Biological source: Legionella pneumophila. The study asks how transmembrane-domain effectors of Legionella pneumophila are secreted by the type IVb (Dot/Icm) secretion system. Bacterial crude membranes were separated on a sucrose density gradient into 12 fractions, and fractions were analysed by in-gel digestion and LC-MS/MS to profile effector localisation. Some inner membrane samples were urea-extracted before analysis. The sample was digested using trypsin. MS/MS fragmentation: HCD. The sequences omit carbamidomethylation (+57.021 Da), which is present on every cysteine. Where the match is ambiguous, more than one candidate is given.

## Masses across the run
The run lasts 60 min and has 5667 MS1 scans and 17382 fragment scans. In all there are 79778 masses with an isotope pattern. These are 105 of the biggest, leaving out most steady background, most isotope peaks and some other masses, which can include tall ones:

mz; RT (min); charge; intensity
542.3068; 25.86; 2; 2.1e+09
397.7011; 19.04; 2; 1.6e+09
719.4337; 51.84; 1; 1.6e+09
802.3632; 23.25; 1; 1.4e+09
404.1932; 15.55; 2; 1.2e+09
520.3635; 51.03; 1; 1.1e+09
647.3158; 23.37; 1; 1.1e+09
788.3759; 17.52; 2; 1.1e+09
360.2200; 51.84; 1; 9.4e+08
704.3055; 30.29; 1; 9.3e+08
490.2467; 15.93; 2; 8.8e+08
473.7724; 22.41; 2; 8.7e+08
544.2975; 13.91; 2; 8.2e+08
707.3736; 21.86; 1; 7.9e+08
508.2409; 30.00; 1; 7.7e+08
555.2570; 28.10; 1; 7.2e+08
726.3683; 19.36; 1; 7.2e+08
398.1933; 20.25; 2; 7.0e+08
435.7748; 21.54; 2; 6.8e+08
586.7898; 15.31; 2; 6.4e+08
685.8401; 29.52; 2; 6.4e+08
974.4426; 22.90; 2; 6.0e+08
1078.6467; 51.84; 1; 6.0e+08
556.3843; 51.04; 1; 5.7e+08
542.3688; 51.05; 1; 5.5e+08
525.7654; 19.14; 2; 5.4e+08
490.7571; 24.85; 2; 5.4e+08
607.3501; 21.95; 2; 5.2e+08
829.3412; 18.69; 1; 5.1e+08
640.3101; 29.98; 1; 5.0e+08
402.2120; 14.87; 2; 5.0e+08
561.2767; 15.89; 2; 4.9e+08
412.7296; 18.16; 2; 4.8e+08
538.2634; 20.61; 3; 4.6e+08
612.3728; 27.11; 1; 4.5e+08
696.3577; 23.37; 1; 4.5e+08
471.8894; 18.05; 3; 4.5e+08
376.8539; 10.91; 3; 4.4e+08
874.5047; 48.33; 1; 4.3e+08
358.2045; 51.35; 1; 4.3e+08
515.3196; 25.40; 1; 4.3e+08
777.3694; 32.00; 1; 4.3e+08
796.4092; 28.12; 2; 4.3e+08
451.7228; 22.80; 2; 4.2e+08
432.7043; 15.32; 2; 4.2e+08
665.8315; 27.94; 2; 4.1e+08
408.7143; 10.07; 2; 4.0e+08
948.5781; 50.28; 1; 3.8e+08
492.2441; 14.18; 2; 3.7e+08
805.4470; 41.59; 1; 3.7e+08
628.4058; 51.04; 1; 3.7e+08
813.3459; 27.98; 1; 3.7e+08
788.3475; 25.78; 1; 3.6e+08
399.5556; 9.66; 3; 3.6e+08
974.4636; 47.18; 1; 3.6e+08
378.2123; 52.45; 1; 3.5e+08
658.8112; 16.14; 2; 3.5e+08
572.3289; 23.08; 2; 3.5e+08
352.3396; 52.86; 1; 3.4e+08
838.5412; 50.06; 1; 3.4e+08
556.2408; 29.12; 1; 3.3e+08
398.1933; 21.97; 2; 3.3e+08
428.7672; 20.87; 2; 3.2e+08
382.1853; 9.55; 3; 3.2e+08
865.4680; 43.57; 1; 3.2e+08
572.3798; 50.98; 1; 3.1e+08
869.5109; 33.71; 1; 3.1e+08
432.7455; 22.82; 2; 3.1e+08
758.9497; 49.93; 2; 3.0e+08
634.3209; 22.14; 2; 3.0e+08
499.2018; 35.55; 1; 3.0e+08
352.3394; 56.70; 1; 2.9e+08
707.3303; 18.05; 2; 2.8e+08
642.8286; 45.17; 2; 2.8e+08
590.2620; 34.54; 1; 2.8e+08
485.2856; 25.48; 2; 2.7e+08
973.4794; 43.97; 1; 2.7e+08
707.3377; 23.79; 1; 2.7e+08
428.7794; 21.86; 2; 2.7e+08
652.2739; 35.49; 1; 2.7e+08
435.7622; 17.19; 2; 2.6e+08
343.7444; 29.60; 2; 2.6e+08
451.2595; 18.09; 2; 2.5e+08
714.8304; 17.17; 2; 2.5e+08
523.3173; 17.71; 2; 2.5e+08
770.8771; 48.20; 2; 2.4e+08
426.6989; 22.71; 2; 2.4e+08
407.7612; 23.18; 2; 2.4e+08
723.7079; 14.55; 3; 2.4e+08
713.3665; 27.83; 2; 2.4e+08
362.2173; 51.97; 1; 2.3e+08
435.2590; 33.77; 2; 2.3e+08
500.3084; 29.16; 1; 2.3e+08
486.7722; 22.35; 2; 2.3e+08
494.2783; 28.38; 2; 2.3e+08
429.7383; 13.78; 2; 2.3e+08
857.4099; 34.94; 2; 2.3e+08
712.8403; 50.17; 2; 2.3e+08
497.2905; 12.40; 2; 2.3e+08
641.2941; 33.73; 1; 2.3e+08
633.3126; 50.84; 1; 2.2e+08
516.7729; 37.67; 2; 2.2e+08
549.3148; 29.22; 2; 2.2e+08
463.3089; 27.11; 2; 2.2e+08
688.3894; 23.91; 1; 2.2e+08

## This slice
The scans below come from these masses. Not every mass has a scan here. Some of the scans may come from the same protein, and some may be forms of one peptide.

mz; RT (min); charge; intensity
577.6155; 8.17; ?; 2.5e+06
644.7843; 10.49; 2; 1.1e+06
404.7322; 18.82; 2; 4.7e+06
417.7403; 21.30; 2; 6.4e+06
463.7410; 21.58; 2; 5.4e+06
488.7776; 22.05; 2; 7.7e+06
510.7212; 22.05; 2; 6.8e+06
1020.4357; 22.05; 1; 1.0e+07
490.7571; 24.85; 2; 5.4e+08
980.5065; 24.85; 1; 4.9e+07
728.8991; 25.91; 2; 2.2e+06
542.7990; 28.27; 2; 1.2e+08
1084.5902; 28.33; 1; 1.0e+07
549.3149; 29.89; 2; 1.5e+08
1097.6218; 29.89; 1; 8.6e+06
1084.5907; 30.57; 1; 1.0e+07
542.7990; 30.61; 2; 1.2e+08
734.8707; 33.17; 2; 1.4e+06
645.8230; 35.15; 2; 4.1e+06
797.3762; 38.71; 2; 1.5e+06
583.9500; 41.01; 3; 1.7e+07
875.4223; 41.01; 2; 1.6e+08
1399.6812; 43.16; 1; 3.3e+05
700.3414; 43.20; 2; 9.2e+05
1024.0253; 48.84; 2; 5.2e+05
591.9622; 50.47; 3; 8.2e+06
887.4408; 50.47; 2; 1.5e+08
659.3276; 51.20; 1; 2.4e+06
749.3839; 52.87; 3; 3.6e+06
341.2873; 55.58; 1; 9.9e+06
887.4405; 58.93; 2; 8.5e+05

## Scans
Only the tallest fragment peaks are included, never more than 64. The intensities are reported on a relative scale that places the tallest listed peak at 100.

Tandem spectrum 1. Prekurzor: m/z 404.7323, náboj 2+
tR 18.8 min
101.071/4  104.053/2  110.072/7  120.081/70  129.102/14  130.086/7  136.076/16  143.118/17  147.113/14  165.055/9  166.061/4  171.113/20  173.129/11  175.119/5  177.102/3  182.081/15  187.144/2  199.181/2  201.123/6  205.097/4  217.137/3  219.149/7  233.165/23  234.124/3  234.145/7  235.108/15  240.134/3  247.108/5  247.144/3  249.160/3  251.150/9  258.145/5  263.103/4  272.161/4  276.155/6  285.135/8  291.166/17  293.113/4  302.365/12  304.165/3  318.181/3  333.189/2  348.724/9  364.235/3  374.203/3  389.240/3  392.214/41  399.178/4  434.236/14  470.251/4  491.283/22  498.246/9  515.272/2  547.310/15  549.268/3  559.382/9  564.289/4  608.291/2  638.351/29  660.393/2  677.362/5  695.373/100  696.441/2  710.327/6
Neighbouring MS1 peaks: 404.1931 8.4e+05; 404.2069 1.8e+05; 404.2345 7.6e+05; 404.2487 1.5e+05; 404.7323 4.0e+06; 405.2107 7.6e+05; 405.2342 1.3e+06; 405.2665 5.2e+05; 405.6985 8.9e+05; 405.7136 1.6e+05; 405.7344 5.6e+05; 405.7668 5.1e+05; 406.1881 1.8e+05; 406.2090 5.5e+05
Annotation: 147.113 y1+, 234.145 y2+, 291.166 y3+, 392.214 y4+, 491.283 y5+, 638.351 y6+, 695.373 y7+, 171.113 b2+, 318.181 b3+, 129.102 y1-H2O+, 130.086 y1-NH3+, 374.203 y4-H2O+, 677.362 y7-H2O+, 143.118 a2+, 173.129 internal VT-CO, 177.102 internal GF-CO, 201.123 internal VT, 205.097 internal GF, 219.149 internal FV-CO, 240.134 internal VTG-H2O, 247.144 internal FV, 258.145 internal VTG, 304.165 internal GFV, 120.081 Imm-F
Candidate: IGFVTGSK (prob. 0.99)
Protein: Major outer membrane protein (lpg2961, Q5ZRC1)

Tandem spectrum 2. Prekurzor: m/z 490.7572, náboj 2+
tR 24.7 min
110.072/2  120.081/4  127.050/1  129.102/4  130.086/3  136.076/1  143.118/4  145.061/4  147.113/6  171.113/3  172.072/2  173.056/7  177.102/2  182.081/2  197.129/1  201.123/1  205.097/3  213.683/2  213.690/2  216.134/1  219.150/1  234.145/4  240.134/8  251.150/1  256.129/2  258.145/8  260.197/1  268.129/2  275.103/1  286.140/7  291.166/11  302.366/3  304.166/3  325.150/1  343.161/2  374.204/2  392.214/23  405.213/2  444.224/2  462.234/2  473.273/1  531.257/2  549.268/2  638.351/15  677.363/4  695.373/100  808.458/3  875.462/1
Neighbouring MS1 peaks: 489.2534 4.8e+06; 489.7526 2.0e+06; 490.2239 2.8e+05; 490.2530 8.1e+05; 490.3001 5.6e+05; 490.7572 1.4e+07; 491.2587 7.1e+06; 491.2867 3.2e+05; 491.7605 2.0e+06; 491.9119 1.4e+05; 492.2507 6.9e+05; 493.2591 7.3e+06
Compared with scan 1, the neutral mass is about 172.05 Da heavier. Shared peaks include that scan's y1+, y2+, y3+, y4+, y6+ and y7+. Shifted by that mass: that scan's b2+ to 343.161 (b4+ here).
Annotation: 147.113 y1+, 234.145 y2+, 291.166 y3+, 392.214 y4+, 638.351 y6+, 695.373 y7+, 808.458 y8+, 173.056 b2+, 286.140 b3+, 343.161 b4+, 129.102 y1-H2O+, 130.086 y1-NH3+, 216.134 y2-H2O+, 374.204 y4-H2O+, 473.273 y5-H2O+, 677.363 y7-H2O+, 268.129 b3-H2O+, 325.150 b4-H2O+, 145.061 a2+, 258.145 a3+, 143.118 internal GI-CO, 171.113 internal GI, 177.102 internal GF-CO, 201.123 internal VT, 205.097 internal GF, 304.166 internal GFV, 405.213 internal GFVT, 120.081 Imm-F
Candidate: DGIGFVTGSK (prob. 0.99)
Protein: Major outer membrane protein (lpg2961, Q5ZRC1)

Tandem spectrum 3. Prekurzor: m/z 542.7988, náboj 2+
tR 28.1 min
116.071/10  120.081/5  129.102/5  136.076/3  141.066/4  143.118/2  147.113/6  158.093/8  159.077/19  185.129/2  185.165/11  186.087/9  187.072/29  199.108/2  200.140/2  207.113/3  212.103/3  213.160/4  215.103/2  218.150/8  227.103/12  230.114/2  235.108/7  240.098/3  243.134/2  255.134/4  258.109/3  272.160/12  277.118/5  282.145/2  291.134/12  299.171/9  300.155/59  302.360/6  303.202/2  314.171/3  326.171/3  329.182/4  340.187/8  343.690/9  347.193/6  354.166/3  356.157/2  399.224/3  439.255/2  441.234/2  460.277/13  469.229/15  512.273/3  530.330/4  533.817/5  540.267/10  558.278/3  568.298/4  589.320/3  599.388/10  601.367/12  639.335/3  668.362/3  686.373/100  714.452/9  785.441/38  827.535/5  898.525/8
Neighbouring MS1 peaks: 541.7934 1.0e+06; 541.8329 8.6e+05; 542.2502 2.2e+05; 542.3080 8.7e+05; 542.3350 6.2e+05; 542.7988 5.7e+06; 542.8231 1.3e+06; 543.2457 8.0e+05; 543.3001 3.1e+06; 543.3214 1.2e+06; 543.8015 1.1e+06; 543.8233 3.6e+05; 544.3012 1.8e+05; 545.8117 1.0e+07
Annotation: 147.113 y1+, 218.150 y2+, 347.193 y3+, 460.277 y4+, 589.320 y5+, 686.373 y6+, 343.690 y6++, 785.441 y7+, 898.525 y8+, 187.072 b2+, 300.155 b3+, 399.224 b4+, 129.102 y1-H2O+, 200.140 y2-H2O+, 329.182 y3-H2O+, 668.362 y6-H2O+, 282.145 b3-H2O+, 159.077 a2+, 272.160 a3+, 185.129 internal AI, 185.165 internal IV-CO, 199.108 internal PE-CO, 213.160 internal IV, 227.103 internal PE, 243.134 internal EL, 314.171 internal LEA, 326.171 internal VPE, 340.187 internal PEL, 439.255 internal IVPE, 469.229 internal PELE, 540.267 internal PELEA
Candidate: N[Deamidated]AIVPELEAK (prob. 0.98)
Protein: Major outer membrane protein (lpg2961, Q5ZRC1)

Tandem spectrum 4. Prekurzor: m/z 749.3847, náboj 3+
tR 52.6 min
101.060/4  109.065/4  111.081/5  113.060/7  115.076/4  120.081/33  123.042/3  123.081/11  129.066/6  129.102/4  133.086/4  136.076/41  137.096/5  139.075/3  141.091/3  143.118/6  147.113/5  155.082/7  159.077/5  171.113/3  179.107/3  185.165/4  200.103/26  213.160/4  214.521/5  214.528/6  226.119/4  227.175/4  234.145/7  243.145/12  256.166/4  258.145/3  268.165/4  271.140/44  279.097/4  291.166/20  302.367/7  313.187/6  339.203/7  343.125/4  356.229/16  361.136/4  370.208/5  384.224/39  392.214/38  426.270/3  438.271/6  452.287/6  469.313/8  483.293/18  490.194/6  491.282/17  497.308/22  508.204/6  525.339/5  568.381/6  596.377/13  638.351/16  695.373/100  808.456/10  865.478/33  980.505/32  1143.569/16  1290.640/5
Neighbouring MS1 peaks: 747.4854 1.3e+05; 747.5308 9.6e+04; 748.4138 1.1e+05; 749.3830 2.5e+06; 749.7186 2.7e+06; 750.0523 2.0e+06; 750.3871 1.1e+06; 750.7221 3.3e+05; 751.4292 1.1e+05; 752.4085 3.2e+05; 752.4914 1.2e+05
Compared with scan 2, this peptide measures about 1265.63 Da heavier. The peaks in common include scan 2's y1+, y2+, y3+, y4+, y6+, y7+ and y8+.
Annotation: 147.113 y1+, 234.145 y2+, 291.166 y3+, 392.214 y4+, 491.282 y5+, 638.351 y6+, 695.373 y7+, 808.456 y8+, 865.478 y9+, 980.505 y10+, 1143.569 y11+, 1290.640 y12+, 129.066 b2+, 200.103 b3+, 271.140 b4+, 384.224 b5+, 497.308 b6+, 596.377 b7+, 129.102 y1-H2O+, 243.145 a4+, 356.229 a5+, 469.313 a6+, 568.381 a7+, 143.118 internal GI-CO, 159.077 internal GT, 171.113 internal GI, 185.165 internal LV-CO, 213.160 internal LV, 227.175 internal IL, 256.166 internal AAI, 258.145 internal VGT, 279.097 internal YD, 361.136 internal GTSD, 120.081 Imm-F, 136.076 Imm-Y
Candidate: GAAAILVGTSDFYDGIGFVTGSK (prob. 0.99)
Protein: Major outer membrane protein (lpg2961, Q5ZRC1)

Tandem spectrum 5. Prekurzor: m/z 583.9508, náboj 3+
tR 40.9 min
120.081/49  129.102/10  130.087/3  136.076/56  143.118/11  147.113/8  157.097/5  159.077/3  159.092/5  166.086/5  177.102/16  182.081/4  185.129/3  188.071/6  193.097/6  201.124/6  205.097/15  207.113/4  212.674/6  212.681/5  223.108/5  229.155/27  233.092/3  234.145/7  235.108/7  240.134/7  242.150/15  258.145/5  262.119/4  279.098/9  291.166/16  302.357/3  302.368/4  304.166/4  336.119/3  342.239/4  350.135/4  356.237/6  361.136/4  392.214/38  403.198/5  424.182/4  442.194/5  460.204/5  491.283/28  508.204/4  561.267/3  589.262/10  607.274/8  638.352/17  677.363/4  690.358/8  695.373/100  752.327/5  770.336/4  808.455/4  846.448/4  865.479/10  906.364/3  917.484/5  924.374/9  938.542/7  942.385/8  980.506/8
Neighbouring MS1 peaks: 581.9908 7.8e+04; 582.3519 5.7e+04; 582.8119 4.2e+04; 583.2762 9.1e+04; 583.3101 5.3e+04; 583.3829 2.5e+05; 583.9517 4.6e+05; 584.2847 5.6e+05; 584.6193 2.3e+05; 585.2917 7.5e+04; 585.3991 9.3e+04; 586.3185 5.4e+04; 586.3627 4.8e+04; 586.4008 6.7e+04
Against scan 4, this peptide measures about 496.30 Da lighter. Recurring here: scan 4's y3+, y4+, y5+, y6+, y7+, y8+, y9+ and y10+.
Annotation: 147.113 y1+, 234.145 y2+, 291.166 y3+, 392.214 y4+, 491.283 y5+, 638.352 y6+, 695.373 y7+, 808.455 y8+, 865.479 y9+, 980.506 y10+, 157.097 b2+, 258.145 b3+, 460.204 b5+, 607.274 b6+, 770.336 b7+, 942.385 b9+, 130.087 y1-NH3+, 677.363 y7-H2O+, 240.134 b3-H2O+, 442.194 b5-H2O+, 589.262 b6-H2O+, 752.327 b7-H2O+, 924.374 b9-H2O+, 129.102 a2+, 159.077 internal GT, 177.102 internal GF-CO, 201.124 internal VT, 205.097 internal GF, 279.098 internal YD, 304.166 internal GFV, 336.119 internal YDG, 350.135 internal SDF, 361.136 internal GTSD, 120.081 Imm-F, 136.076 Imm-Y
Candidate: VGTSDFYDGIGFVTGSK (prob. 0.99)
Protein: Major outer membrane protein (lpg2961, Q5ZRC1)

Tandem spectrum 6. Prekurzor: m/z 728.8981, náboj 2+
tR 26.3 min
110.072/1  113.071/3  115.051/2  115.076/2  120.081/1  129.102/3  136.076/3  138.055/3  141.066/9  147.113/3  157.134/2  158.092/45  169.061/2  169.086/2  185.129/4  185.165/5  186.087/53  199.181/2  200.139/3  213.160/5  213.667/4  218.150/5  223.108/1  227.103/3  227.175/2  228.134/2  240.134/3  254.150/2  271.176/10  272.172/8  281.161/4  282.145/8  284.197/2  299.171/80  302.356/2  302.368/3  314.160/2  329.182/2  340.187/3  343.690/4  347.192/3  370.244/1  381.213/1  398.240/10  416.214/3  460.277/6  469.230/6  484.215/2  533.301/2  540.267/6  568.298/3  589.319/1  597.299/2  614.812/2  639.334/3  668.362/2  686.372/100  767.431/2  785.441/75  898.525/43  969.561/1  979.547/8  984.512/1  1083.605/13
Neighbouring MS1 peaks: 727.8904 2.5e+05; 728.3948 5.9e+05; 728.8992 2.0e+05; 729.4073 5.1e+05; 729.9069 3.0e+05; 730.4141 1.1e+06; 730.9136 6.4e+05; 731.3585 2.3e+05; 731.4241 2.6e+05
Against scan 3, the neutral mass is about 372.20 Da heavier. The peaks in common include that scan's y1+, y2+, y3+, y4+, y5+, y6+, y7+ and y8+.
Annotation: 147.113 y1+, 218.150 y2+, 347.192 y3+, 460.277 y4+, 589.319 y5+, 686.372 y6+, 785.441 y7+, 898.525 y8+, 969.561 y9+, 1083.605 y10+, 129.102 y1-H2O+, 200.139 y2-H2O+, 329.182 y3-H2O+, 668.362 y6-H2O+, 767.431 y7-H2O+, 533.301 y10-H2O++, 141.066 b2-H2O+, 157.134 internal AI-CO, 158.092 internal NA-CO, 185.129 internal AI, 185.165 internal IV-CO, 186.087 internal NA, 213.160 internal IV, 227.103 internal PE, 284.197 internal AIV, 299.171 internal NAI, 340.187 internal PEL, 398.240 internal NAIV, 469.230 internal PELE, 540.267 internal PELEA
Candidate: TGSKNAIVPELEAK (prob. 0.90)
Protein: Major outer membrane protein (lpg2961, Q5ZRC1)

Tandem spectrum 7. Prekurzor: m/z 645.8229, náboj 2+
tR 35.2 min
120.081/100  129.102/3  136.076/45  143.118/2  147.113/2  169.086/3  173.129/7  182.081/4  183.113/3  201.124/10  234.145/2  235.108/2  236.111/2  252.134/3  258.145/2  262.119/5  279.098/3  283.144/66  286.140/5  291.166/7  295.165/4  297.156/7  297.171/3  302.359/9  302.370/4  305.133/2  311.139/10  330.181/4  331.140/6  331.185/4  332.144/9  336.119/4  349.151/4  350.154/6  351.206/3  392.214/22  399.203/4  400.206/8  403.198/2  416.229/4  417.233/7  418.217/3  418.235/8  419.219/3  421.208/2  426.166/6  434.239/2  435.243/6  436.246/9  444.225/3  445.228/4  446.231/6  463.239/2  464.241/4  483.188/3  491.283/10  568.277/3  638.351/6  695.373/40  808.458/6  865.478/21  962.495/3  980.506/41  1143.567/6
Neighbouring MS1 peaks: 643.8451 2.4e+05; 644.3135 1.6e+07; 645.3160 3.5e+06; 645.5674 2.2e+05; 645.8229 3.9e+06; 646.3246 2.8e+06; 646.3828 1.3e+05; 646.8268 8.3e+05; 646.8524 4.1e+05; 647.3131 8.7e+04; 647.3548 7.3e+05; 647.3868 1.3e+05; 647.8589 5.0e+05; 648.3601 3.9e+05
Relative to scan 2, this peptide measures about 310.13 Da heavier. Shared peaks include scan 2's y1+, y2+, y3+, y4+, y6+, y7+ and y8+. Moved by the same mass: scan 2's b2+ to 483.188 (b4+ here).
Annotation: 147.113 y1+, 234.145 y2+, 291.166 y3+, 392.214 y4+, 491.283 y5+, 638.351 y6+, 695.373 y7+, 808.458 y8+, 865.478 y9+, 980.506 y10+, 1143.567 y11+, 311.139 b2+, 426.166 b3+, 483.188 b4+, 129.102 y1-H2O+, 962.495 y10-H2O+, 283.144 a2+, 173.129 internal VT-CO, 183.113 internal VT-H2O, 201.124 internal VT, 258.145 internal VTG, 279.098 internal YD, 286.140 internal DGI, 336.119 internal YDG, 120.081 Imm-F, 136.076 Imm-Y
Candidate: FYDGIGFVTGSK (prob. 0.99)
Protein: Major outer membrane protein (lpg2961, Q5ZRC1)

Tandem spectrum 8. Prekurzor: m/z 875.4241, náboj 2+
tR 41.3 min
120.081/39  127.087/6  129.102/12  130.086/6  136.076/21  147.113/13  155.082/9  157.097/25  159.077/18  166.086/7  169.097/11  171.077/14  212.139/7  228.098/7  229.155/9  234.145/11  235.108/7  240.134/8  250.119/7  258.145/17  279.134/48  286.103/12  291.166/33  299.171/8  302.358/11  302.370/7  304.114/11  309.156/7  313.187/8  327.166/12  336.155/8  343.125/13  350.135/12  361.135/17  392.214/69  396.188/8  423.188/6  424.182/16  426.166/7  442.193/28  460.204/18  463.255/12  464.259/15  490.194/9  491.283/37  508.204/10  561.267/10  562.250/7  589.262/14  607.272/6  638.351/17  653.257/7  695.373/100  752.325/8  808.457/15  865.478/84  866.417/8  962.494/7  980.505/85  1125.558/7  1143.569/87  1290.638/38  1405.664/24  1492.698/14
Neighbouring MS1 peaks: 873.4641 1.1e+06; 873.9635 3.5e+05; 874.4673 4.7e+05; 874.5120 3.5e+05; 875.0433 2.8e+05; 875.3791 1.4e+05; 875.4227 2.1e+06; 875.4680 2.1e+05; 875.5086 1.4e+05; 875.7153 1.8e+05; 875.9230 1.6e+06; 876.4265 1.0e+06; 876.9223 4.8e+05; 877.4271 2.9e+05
Same neutral mass as scan 5, in a different charge state and at about the same time. Recurring here: scan 5's y3+, y4+, y5+, y6+, y7+, y8+, y9+ and y10+.
Annotation: 147.113 y1+, 234.145 y2+, 291.166 y3+, 392.214 y4+, 491.283 y5+, 638.351 y6+, 695.373 y7+, 808.457 y8+, 865.478 y9+, 980.505 y10+, 1143.569 y11+, 1290.638 y12+, 1405.664 y13+, 1492.698 y14+, 157.097 b2+, 258.145 b3+, 460.204 b5+, 607.272 b6+, 130.086 y1-NH3+, 962.494 y10-H2O+, 1125.558 y11-H2O+, 240.134 b3-H2O+, 327.166 b4-H2O+, 442.193 b5-H2O+, 589.262 b6-H2O+, 752.325 b7-H2O+, 129.102 a2+, 866.417 prec-H2O++, 159.077 internal GT, 286.103 internal TSD-H2O, 304.114 internal TSD, 350.135 internal SDF, 361.135 internal GTSD, 426.166 internal DFY, 120.081 Imm-F, 136.076 Imm-Y
Candidate: VGTSDFYDGIGFVTGSK (prob. 0.99)
Protein: Major outer membrane protein (lpg2961, Q5ZRC1)

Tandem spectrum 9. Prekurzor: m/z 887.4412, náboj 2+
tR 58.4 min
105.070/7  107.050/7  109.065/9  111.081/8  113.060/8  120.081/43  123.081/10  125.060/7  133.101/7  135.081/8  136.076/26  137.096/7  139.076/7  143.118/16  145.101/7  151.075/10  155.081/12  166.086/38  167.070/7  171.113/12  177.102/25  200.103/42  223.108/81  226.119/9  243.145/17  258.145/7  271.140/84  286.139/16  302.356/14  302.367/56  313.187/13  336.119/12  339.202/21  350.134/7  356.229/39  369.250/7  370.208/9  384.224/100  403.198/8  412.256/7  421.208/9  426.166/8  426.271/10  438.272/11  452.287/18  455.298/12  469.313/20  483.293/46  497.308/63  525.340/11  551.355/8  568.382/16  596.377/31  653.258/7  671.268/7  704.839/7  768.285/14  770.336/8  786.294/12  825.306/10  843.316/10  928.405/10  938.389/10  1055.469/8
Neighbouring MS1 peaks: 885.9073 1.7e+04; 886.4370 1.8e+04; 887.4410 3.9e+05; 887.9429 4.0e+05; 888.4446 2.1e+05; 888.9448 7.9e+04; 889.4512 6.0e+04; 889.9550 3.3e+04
Relative to scan 4, the neutral mass is about 472.26 Da lighter. The peaks in common include scan 4's b3+, b4+, b5+, b6+ and b7+. Shifted by that mass: that scan's y6+ to 166.086 (y1+ here), y7+ to 223.108 (y2+ here).
Annotation: 166.086 y1+, 223.108 y2+, 200.103 b3+, 271.140 b4+, 384.224 b5+, 497.308 b6+, 596.377 b7+, 243.145 a4+, 356.229 a5+, 469.313 a6+, 568.382 a7+, 143.118 internal GI-CO, 171.113 internal GI, 258.145 internal VGT, 286.139 internal DGI, 336.119 internal YDG, 350.134 internal SDF, 369.250 internal AAIL, 426.166 internal DFY, 120.081 Imm-F, 136.076 Imm-Y
Candidate: GAAAILVGTSDFYDGIGF (prob. 0.90)
Protein: Major outer membrane protein (lpg2961, Q5ZRC1)

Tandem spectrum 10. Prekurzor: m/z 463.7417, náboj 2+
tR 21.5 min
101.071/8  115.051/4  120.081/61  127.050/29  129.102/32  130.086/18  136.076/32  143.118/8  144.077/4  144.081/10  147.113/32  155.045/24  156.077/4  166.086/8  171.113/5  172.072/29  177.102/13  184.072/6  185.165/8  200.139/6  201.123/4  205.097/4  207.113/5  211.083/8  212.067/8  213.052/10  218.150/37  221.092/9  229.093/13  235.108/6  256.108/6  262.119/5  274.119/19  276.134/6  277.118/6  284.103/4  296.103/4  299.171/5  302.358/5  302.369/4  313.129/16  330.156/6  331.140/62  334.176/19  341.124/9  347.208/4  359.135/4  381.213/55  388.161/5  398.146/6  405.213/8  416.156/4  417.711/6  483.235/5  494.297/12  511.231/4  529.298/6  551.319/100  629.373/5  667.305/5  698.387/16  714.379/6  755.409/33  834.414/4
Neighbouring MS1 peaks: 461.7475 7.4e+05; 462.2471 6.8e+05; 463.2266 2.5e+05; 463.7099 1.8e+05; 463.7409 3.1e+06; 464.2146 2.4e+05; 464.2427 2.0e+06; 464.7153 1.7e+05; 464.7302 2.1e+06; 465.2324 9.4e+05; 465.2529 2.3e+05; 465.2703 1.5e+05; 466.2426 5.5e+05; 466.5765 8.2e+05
Annotation: 147.113 y1+, 218.150 y2+, 381.213 y3+, 494.297 y4+, 551.319 y5+, 698.387 y6+, 755.409 y7+, 172.072 b2+, 229.093 b3+, 129.102 y1-H2O+, 130.086 y1-NH3+, 200.139 y2-H2O+, 201.123 y2-NH3+, 155.045 b2-NH3+, 211.083 b3-H2O+, 212.067 b3-NH3+, 359.135 b4-NH3+, 416.156 b5-NH3+, 144.077 a2+, 143.118 internal GI-CO, 171.113 internal GI, 177.102 internal GF-CO, 205.097 internal GF, 207.113 internal YA-CO, 235.108 internal YA, 262.119 internal GFG, 334.176 internal GIY, 405.213 internal GIYA, 120.081 Imm-F, 136.076 Imm-Y
Candidate: GNGFGIYAK (prob. 0.99)
Protein: Major outer membrane protein (lpg2961, Q5ZRC1)

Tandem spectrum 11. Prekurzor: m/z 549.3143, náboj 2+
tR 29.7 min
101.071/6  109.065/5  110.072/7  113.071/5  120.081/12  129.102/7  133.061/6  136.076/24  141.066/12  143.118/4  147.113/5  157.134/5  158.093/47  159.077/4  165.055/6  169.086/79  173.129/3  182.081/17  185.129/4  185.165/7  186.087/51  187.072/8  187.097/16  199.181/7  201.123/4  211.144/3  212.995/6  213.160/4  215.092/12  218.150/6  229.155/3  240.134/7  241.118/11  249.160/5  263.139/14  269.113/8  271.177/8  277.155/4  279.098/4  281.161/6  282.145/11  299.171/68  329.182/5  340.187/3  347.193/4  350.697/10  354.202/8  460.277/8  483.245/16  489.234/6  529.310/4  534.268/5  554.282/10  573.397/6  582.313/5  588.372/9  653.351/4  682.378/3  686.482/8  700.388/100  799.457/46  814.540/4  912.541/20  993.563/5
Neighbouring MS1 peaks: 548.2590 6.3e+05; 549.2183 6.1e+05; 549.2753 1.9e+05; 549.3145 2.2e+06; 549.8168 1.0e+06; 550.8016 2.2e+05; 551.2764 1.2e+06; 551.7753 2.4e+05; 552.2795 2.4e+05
Relative to scan 3, this peptide measures about 13.03 Da heavier. The peaks in common include that scan's y1+, y2+, y3+ and y4+.
Annotation: 147.113 y1+, 218.150 y2+, 347.193 y3+, 460.277 y4+, 700.388 y6+, 350.697 y6++, 799.457 y7+, 912.541 y8+, 186.087 b2+, 299.171 b3+, 129.102 y1-H2O+, 201.123 y2-NH3+, 329.182 y3-H2O+, 682.378 y6-H2O+, 281.161 b3-H2O+, 282.145 b3-NH3+, 158.093 a2+, 271.177 a3+, 157.134 internal AI-CO, 185.129 internal AI, 185.165 internal IV-CO, 213.160 internal IV, 241.118 internal PE[Methyl], 340.187 internal VPE[Methyl], 354.202 internal PE[Methyl]L, 483.245 internal PE[Methyl]LE, 554.282 internal PE[Methyl]LEA
Candidate: NAIVPE[Methyl]LEAK (prob. 0.90)
Protein: Major outer membrane protein (lpg2961, Q5ZRC1)

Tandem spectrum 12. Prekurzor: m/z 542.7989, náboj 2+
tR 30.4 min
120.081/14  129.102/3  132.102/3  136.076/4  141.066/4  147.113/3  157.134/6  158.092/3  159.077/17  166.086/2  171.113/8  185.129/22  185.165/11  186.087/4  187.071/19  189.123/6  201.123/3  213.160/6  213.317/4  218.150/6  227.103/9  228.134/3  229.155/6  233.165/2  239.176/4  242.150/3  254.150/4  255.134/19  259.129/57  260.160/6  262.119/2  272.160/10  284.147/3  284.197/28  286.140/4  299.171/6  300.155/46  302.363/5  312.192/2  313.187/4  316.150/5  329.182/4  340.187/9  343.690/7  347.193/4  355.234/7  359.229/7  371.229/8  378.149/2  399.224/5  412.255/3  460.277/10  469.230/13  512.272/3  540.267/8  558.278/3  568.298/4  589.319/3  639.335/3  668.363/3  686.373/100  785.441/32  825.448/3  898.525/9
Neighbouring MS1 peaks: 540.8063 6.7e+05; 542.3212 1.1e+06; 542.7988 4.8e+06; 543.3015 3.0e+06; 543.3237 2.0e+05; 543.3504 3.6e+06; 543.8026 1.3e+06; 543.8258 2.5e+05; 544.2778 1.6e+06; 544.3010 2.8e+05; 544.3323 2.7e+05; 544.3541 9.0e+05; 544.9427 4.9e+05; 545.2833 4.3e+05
Same precursor as scan 3, but 2 min later. Shared peaks include scan 3's y2+, y3+, y4+, y5+, y6+, y6++, y7+ and y8+.
Annotation: 147.113 y1+, 218.150 y2+, 347.193 y3+, 460.277 y4+, 589.319 y5+, 686.373 y6+, 343.690 y6++, 785.441 y7+, 898.525 y8+, 187.071 b2+, 300.155 b3+, 399.224 b4+, 129.102 y1-H2O+, 201.123 y2-NH3+, 329.182 y3-H2O+, 668.363 y6-H2O+, 159.077 a2+, 272.160 a3+, 371.229 a4+, 157.134 internal AI-CO, 185.129 internal AI, 185.165 internal IV-CO, 213.160 internal IV, 227.103 internal PE, 284.197 internal AIV, 340.187 internal PEL, 469.230 internal PELE, 540.267 internal PELEA
Candidate: N[Deamidated]AIVPELEAK (prob. 0.98)
Protein: Major outer membrane protein (lpg2961, Q5ZRC1)

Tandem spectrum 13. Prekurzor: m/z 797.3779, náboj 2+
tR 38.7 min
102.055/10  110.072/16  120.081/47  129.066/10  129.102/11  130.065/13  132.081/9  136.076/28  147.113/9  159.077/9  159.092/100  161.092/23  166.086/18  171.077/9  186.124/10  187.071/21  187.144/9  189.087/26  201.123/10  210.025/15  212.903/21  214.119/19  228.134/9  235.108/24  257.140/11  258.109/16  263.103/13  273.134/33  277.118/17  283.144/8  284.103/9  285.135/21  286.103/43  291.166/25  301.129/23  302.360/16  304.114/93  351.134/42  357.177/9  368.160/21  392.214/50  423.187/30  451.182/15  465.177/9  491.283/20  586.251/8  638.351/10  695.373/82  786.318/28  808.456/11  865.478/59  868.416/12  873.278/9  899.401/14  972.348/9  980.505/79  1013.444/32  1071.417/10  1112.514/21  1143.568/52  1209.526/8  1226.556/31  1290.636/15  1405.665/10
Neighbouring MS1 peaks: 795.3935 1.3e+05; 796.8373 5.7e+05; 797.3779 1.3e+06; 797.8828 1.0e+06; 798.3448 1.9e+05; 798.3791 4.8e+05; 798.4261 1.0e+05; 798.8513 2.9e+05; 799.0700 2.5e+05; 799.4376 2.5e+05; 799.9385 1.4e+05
Compared with scan 5, the neutral mass is about 156.09 Da lighter. Shared peaks include scan 5's y3+, y4+, y5+, y6+, y7+, y8+, y9+ and y10+. Shifted by that mass: that scan's b5+ to 304.114 (b3+ here), b6+ to 451.182 (b4+ here).
Annotation: 147.113 y1+, 291.166 y3+, 392.214 y4+, 491.283 y5+, 638.351 y6+, 695.373 y7+, 808.456 y8+, 865.478 y9+, 980.505 y10+, 1143.568 y11+, 1290.636 y12+, 1405.665 y13+, 189.087 b2+, 304.114 b3+, 451.182 b4+, 129.102 y1-H2O+, 171.077 b2-H2O+, 286.103 b3-H2O+, 161.092 a2+, 423.187 a4+, 159.077 internal TG, 201.123 internal VT, 228.134 internal GIG, 235.108 internal DF-CO, 263.103 internal DF, 120.081 Imm-F, 136.076 Imm-Y
Candidate: TSDFYDGIGFVTGSK (prob. 0.99)
Protein: Major outer membrane protein (lpg2961, Q5ZRC1)

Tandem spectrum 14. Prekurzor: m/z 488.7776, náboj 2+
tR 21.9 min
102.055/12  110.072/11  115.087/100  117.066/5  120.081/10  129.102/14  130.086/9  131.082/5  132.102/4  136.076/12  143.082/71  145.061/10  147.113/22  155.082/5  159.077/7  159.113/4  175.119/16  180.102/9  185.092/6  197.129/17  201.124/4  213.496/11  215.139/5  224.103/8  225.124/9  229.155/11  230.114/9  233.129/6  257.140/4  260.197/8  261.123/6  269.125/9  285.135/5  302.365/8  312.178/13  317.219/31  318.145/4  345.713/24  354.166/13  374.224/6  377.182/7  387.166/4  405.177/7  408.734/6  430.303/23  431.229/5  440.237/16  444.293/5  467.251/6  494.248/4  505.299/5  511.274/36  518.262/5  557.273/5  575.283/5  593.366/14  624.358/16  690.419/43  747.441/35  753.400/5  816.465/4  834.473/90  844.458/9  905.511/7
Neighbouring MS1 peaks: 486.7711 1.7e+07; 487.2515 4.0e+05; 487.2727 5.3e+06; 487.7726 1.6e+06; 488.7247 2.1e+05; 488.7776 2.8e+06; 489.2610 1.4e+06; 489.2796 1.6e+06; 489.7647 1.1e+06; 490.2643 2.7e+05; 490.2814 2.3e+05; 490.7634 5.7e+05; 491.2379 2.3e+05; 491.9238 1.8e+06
Annotation: 147.113 y1+, 260.197 y2+, 317.219 y3+, 430.303 y4+, 593.366 y5+, 690.419 y6+, 345.713 y6++, 747.441 y7+, 374.224 y7++, 834.473 y8+, 905.511 y9+, 143.082 b2+, 230.114 b3+, 129.102 y1-H2O+, 130.086 y1-NH3+, 816.465 y8-H2O+, 408.734 y8-H2O++, 269.125 b4-H2O+, 115.087 a2+, 117.066 internal SG-CO, 131.082 internal AS-CO, 145.061 internal SG, 155.082 internal GP, 159.077 internal AS, 233.129 internal PY-CO, 261.123 internal PY, 318.145 internal GPY, 405.177 internal SGPY, 431.229 internal GPYI, 136.076 Imm-Y
Candidate: AASGPYIGLK (prob. 0.99)
Protein: Major outer membrane protein (lpg2961, Q5ZRC1)

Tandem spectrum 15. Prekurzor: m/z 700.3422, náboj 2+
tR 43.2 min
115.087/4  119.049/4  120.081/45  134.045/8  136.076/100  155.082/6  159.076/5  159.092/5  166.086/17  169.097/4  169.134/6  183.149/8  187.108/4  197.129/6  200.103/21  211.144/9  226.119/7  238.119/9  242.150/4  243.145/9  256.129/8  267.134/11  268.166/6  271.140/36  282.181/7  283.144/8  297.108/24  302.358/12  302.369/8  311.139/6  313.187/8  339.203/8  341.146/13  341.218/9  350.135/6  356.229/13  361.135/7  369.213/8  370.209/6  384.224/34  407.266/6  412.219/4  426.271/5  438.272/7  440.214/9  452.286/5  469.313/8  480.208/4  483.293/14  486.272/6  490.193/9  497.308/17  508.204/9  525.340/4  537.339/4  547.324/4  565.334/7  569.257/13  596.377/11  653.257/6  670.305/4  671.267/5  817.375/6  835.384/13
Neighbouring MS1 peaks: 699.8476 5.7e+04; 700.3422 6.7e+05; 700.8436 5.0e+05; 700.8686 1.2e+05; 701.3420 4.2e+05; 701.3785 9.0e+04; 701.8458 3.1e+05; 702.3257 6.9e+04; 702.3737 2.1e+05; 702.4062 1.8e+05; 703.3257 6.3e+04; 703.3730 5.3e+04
Against scan 9, this peptide measures about 374.20 Da lighter. Shared peaks include that scan's b3+, b4+, b5+, b6+ and b7+.
Annotation: 134.045 y1+, 297.108 y2+, 200.103 b3+, 271.140 b4+, 384.224 b5+, 497.308 b6+, 596.377 b7+, 243.145 a4+, 356.229 a5+, 469.313 a6+, 159.076 internal GT, 283.144 internal FY-CO, 311.139 internal FY, 350.135 internal SDF, 361.135 internal GTSD, 120.081 Imm-F, 136.076 Imm-Y
Candidate: GAAAILVGTSDFYD (prob. 0.99)
Protein: Major outer membrane protein (lpg2961, Q5ZRC1)

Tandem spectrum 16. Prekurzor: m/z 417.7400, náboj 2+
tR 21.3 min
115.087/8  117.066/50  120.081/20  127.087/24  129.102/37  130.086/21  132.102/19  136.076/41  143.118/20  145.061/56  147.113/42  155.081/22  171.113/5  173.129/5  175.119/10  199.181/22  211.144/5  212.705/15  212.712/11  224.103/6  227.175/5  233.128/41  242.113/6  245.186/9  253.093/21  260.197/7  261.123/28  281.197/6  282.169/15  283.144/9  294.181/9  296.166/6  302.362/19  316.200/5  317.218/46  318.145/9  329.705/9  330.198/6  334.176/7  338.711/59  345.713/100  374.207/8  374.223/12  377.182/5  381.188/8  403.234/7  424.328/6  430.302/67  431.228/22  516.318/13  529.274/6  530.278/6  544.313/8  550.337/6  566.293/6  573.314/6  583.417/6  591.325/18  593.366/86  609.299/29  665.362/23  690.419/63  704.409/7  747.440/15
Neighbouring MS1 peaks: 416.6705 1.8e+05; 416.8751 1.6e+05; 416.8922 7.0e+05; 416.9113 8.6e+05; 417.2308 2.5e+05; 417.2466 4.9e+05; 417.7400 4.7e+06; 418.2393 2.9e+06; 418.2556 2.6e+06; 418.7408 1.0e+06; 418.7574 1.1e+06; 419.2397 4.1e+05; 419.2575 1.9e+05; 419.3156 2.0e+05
Compared with scan 14, the neutral mass is about 142.08 Da lighter. Shared peaks include scan 14's y2+, y3+, y4+, y5+, y6+, y6++, y7+ and y7++.
Annotation: 147.113 y1+, 260.197 y2+, 317.218 y3+, 430.302 y4+, 593.366 y5+, 690.419 y6+, 345.713 y6++, 747.440 y7+, 374.223 y7++, 145.061 b2+, 242.113 b3+, 129.102 y1-H2O+, 130.086 y1-NH3+, 224.103 b3-H2O+, 117.066 a2+, 127.087 internal GP-CO, 143.118 internal IG-CO, 155.081 internal GP, 171.113 internal IG, 233.128 internal PY-CO, 261.123 internal PY, 318.145 internal GPY, 334.176 internal YIG, 374.207 internal PYI, 431.228 internal GPYI, 544.313 internal PYIGL, 136.076 Imm-Y
Candidate: SGPYIGLK (prob. 0.99)
Protein: Major outer membrane protein (lpg2961, Q5ZRC1)

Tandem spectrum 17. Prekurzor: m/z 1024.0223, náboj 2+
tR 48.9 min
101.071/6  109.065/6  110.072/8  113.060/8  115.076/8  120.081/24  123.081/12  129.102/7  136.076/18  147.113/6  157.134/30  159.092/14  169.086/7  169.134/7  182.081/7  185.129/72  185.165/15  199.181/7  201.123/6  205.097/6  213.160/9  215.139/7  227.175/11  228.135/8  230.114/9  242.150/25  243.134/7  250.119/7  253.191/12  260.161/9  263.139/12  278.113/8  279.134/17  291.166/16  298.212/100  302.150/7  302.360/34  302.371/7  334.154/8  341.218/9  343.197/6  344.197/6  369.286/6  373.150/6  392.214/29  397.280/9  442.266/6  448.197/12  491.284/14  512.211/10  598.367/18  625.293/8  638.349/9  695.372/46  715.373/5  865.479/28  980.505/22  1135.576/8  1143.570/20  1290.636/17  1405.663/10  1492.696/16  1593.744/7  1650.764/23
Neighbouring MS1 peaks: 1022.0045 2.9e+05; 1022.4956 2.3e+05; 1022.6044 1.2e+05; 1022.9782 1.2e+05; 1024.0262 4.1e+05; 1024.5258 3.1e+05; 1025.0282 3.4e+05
Against scan 4, the neutral mass is about 199.10 Da lighter. Shared peaks include that scan's y4+, y5+, y6+, y7+, y9+, y10+, y11+ and y12+. Shifted by that mass: scan 4's b6+ to 298.212 (b3+ here), b7+ to 397.280 (b4+ here).
Annotation: 147.113 y1+, 291.166 y3+, 392.214 y4+, 491.284 y5+, 638.349 y6+, 695.372 y7+, 865.479 y9+, 980.505 y10+, 1143.570 y11+, 1290.636 y12+, 1405.663 y13+, 1492.696 y14+, 1593.744 y15+, 1650.764 y16+, 185.129 b2+, 298.212 b3+, 397.280 b4+, 129.102 y1-H2O+, 157.134 a2+, 369.286 a4+, 185.165 internal LV-CO, 199.181 internal IL-CO, 201.123 internal VT, 205.097 internal GF, 213.160 internal LV, 227.175 internal IL, 228.135 internal GIG, 120.081 Imm-F, 136.076 Imm-Y
Candidate: AILVGTSDFYDGIGFVTGSK (prob. 0.99)
Protein: Major outer membrane protein (lpg2961, Q5ZRC1)

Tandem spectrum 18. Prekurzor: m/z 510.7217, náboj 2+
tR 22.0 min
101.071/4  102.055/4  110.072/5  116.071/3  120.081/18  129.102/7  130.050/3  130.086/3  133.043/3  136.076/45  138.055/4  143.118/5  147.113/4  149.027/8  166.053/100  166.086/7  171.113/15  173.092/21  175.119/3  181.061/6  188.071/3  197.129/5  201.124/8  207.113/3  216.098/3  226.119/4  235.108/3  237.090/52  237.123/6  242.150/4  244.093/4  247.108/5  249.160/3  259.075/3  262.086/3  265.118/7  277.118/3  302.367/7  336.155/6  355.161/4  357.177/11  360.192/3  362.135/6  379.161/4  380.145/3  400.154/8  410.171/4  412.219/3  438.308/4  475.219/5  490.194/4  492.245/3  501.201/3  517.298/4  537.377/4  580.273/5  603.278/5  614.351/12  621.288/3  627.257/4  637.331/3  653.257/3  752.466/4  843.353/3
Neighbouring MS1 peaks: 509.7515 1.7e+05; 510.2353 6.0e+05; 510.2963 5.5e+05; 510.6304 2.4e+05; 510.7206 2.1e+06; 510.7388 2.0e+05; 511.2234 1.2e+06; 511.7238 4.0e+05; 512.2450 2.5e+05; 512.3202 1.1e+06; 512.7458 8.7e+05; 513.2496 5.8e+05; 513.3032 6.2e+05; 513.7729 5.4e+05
Annotation: 166.053 y1+, 237.090 y2+, 400.154 y3+, 501.201 y4+, 171.113 b2+, 242.150 b3+, 357.177 b4+, 621.288 b6+, 102.055 y1-CH4SO+, 173.092 y2-CH4SO+, 336.155 y3-CH4SO+, 843.353 y8-CH4SO+, 603.278 b6-H2O+, 143.118 a2+, 207.113 internal YA-CO, 235.108 internal YA, 237.123 internal YT-CO, 244.093 internal GAD, 247.108 internal YT-H2O, 265.118 internal YT, 362.135 internal DYT-H2O, 380.145 internal DYT, 136.076 Imm-Y
Candidate: LGADYTYAM[Oxidation] (prob. 0.99)
Protein: Major outer membrane protein (lpg2961, Q5ZRC1)

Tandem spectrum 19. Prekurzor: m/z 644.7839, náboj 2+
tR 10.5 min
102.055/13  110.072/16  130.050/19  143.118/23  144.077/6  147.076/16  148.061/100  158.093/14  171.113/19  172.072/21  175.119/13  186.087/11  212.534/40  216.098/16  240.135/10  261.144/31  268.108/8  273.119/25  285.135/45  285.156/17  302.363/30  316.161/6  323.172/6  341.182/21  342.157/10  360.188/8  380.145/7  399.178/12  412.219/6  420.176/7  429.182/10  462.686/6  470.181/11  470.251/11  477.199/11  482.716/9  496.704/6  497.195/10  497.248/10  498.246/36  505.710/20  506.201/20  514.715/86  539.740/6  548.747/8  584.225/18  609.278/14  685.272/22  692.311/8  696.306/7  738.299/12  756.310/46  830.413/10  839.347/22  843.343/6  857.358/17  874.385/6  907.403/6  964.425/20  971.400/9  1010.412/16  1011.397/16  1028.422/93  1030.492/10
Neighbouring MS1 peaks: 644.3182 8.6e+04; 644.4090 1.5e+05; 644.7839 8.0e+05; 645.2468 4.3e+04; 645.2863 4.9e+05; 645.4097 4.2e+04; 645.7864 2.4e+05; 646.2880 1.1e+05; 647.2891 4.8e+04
Annotation: 148.061 y1+, 261.144 y2+, 186.087 b2+, 470.181 b4+, 584.225 b5+, 685.272 b6+, 756.310 b7+, 857.358 b8+, 429.182 b8++, 971.400 b9+, 1028.422 b10+, 514.715 b10++, 130.050 y1-H2O+, 692.311 b7-CH4SO+, 738.299 b7-H2O+, 839.347 b8-H2O+, 420.176 b8-H2O++, 907.403 b9-CH4SO+, 477.199 b9-H2O++, 964.425 b10-CH4SO+, 1010.412 b10-H2O+, 1011.397 b10-NH3+, 505.710 b10-H2O++, 506.201 b10-NH3++, 158.093 a2+, 143.118 internal GL-CO, 144.077 internal NG-CO, 171.113 internal GL, 172.072 internal NG, 216.098 internal NT, 273.119 internal TNG, 285.156 internal NGL, 102.055 Imm-E, 110.072 Imm-H
Candidate: NAM[Oxidation]HNTATNGLE (prob. 0.99)
Protein: Major outer membrane protein (lpg2961, Q5ZRC1)

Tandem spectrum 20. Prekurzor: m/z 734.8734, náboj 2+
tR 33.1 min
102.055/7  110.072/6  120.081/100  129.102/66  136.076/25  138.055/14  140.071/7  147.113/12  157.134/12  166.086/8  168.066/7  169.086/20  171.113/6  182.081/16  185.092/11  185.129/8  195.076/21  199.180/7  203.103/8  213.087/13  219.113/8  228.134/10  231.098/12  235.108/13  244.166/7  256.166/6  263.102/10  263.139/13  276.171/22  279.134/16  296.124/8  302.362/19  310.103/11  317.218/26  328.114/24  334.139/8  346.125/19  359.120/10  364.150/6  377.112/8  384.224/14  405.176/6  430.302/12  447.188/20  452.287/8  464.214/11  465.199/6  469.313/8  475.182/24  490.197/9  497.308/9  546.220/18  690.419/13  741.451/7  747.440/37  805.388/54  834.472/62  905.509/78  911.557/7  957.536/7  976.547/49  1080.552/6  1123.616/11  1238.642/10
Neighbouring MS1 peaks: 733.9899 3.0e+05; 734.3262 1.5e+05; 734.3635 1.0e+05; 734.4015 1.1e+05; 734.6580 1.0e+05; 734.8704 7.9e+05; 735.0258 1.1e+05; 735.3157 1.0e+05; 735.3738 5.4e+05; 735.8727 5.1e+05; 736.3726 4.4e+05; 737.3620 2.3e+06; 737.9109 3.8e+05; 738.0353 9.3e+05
Against scan 14, this peptide measures about 492.19 Da heavier. Shared peaks include that scan's y1+, y3+, y4+, y6+, y7+, y8+ and y9+.
Annotation: 147.113 y1+, 317.218 y3+, 430.302 y4+, 690.419 y6+, 747.440 y7+, 834.472 y8+, 905.509 y9+, 976.547 y10+, 1123.616 y11+, 1238.642 y12+, 231.098 b2+, 346.125 b3+, 129.102 y1-H2O+, 213.087 b2-H2O+, 328.114 b3-H2O+, 475.182 b4-H2O+, 546.220 b5-H2O+, 102.055 a1+, 203.103 a2+, 171.113 internal IG, 219.113 internal FA, 235.108 internal DF-CO, 263.102 internal DF, 334.139 internal DFA, 364.150 internal TDF, 405.176 internal DFAA, 120.081 Imm-F, 136.076 Imm-Y
Candidate: ETDFAASGPYIGLK (prob. 0.99)
Protein: Major outer membrane protein (lpg2961, Q5ZRC1)

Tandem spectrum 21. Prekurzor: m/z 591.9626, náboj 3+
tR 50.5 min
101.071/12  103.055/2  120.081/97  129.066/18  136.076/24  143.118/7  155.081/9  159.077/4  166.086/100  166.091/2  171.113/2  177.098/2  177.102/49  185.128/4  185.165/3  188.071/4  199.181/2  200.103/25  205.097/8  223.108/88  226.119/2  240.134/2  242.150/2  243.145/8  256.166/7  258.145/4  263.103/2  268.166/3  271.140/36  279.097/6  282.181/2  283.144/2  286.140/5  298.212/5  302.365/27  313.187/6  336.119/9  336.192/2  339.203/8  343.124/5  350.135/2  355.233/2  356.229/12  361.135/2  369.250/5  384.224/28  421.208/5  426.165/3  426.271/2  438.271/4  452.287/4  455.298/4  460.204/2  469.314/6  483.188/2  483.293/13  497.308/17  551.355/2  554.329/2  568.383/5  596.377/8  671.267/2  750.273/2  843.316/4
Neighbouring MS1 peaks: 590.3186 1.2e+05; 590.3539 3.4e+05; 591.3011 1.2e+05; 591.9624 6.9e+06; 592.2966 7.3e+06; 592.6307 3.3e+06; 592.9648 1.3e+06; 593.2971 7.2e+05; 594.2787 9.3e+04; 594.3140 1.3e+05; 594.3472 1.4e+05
Same neutral mass as scan 9, in a different charge state, but 8 min earlier. Shared peaks include scan 9's b3+, b4+, b5+, b6+, b7+, y1+ and y2+.
Annotation: 166.086 y1+, 223.108 y2+, 336.192 y3+, 129.066 b2+, 200.103 b3+, 271.140 b4+, 384.224 b5+, 497.308 b6+, 596.377 b7+, 205.097 y2-H2O+, 101.071 a2+, 243.145 a4+, 356.229 a5+, 469.314 a6+, 568.383 a7+, 143.118 internal GI-CO, 159.077 internal GT, 171.113 internal GI, 185.128 internal AI, 240.134 internal VGT-H2O, 256.166 internal AAI, 258.145 internal VGT, 263.103 internal DF, 279.097 internal YD, 286.140 internal DGI, 298.212 internal AIL, 336.119 internal YDG, 350.135 internal SDF, 361.135 internal GTSD, 369.250 internal AAIL, 426.165 internal DFY, 483.188 internal FYDG, 120.081 Imm-F, 136.076 Imm-Y
Candidate: GAAAILVGTSDFYDGIGF (prob. 0.99)
Protein: Major outer membrane protein (lpg2961, Q5ZRC1)

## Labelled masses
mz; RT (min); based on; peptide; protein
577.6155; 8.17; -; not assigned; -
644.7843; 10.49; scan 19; NAM[Oxidation]HNTATNGLE; Major outer membrane protein (Q5ZRC1)
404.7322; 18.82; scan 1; IGFVTGSK; Major outer membrane protein (Q5ZRC1)
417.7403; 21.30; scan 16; SGPYIGLK; Major outer membrane protein (Q5ZRC1)
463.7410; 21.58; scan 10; GNGFGIYAK; Major outer membrane protein (Q5ZRC1)
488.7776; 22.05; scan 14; AASGPYIGLK; Major outer membrane protein (Q5ZRC1)
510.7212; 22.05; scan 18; LGADYTYAM[Oxidation]; Major outer membrane protein (Q5ZRC1)
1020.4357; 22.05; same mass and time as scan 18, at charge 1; LGADYTYAM[Oxidation]; Major outer membrane protein (Q5ZRC1)
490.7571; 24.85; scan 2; DGIGFVTGSK; Major outer membrane protein (Q5ZRC1)
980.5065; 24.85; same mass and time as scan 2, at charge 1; DGIGFVTGSK; Major outer membrane protein (Q5ZRC1)
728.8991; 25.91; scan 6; TGSKNAIVPELEAK; Major outer membrane protein (Q5ZRC1)
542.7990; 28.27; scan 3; N[Deamidated]AIVPELEAK; Major outer membrane protein (Q5ZRC1)
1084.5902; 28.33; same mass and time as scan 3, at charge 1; N[Deamidated]AIVPELEAK; Major outer membrane protein (Q5ZRC1)
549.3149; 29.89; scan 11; NAIVPE[Methyl]LEAK; Major outer membrane protein (Q5ZRC1)
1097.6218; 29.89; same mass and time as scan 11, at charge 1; NAIVPE[Methyl]LEAK; Major outer membrane protein (Q5ZRC1)
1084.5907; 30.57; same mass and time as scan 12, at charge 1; N[Deamidated]AIVPELEAK; Major outer membrane protein (Q5ZRC1)
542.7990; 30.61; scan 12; N[Deamidated]AIVPELEAK; Major outer membrane protein (Q5ZRC1)
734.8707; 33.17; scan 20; ETDFAASGPYIGLK; Major outer membrane protein (Q5ZRC1)
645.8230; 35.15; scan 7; FYDGIGFVTGSK; Major outer membrane protein (Q5ZRC1)
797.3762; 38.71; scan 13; TSDFYDGIGFVTGSK; Major outer membrane protein (Q5ZRC1)
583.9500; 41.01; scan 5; VGTSDFYDGIGFVTGSK; Major outer membrane protein (Q5ZRC1)
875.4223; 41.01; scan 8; VGTSDFYDGIGFVTGSK; Major outer membrane protein (Q5ZRC1)
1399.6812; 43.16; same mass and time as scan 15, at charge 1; GAAAILVGTSDFYD; Major outer membrane protein (Q5ZRC1)
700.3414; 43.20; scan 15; GAAAILVGTSDFYD; Major outer membrane protein (Q5ZRC1)
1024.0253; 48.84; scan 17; AILVGTSDFYDGIGFVTGSK; Major outer membrane protein (Q5ZRC1)
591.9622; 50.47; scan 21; GAAAILVGTSDFYDGIGF; Major outer membrane protein (Q5ZRC1)
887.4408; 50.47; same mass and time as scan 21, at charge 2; GAAAILVGTSDFYDGIGF; Major outer membrane protein (Q5ZRC1)
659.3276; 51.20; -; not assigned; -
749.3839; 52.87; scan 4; GAAAILVGTSDFYDGIGFVTGSK; Major outer membrane protein (Q5ZRC1)
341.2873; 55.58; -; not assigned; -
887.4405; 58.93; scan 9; GAAAILVGTSDFYDGIGF; Major outer membrane protein (Q5ZRC1)

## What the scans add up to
- Scans 1, 2, 3, 4, 5, 6, 7, 8, 9, 10, 11, 12, 13, 14, 15, 16, 17, 18, 19, 20 and 21: 17 peptides of Major outer membrane protein (lpg2961, Q5ZRC1). These scans cover residues 191-241 and 259-283 of its 288 residues.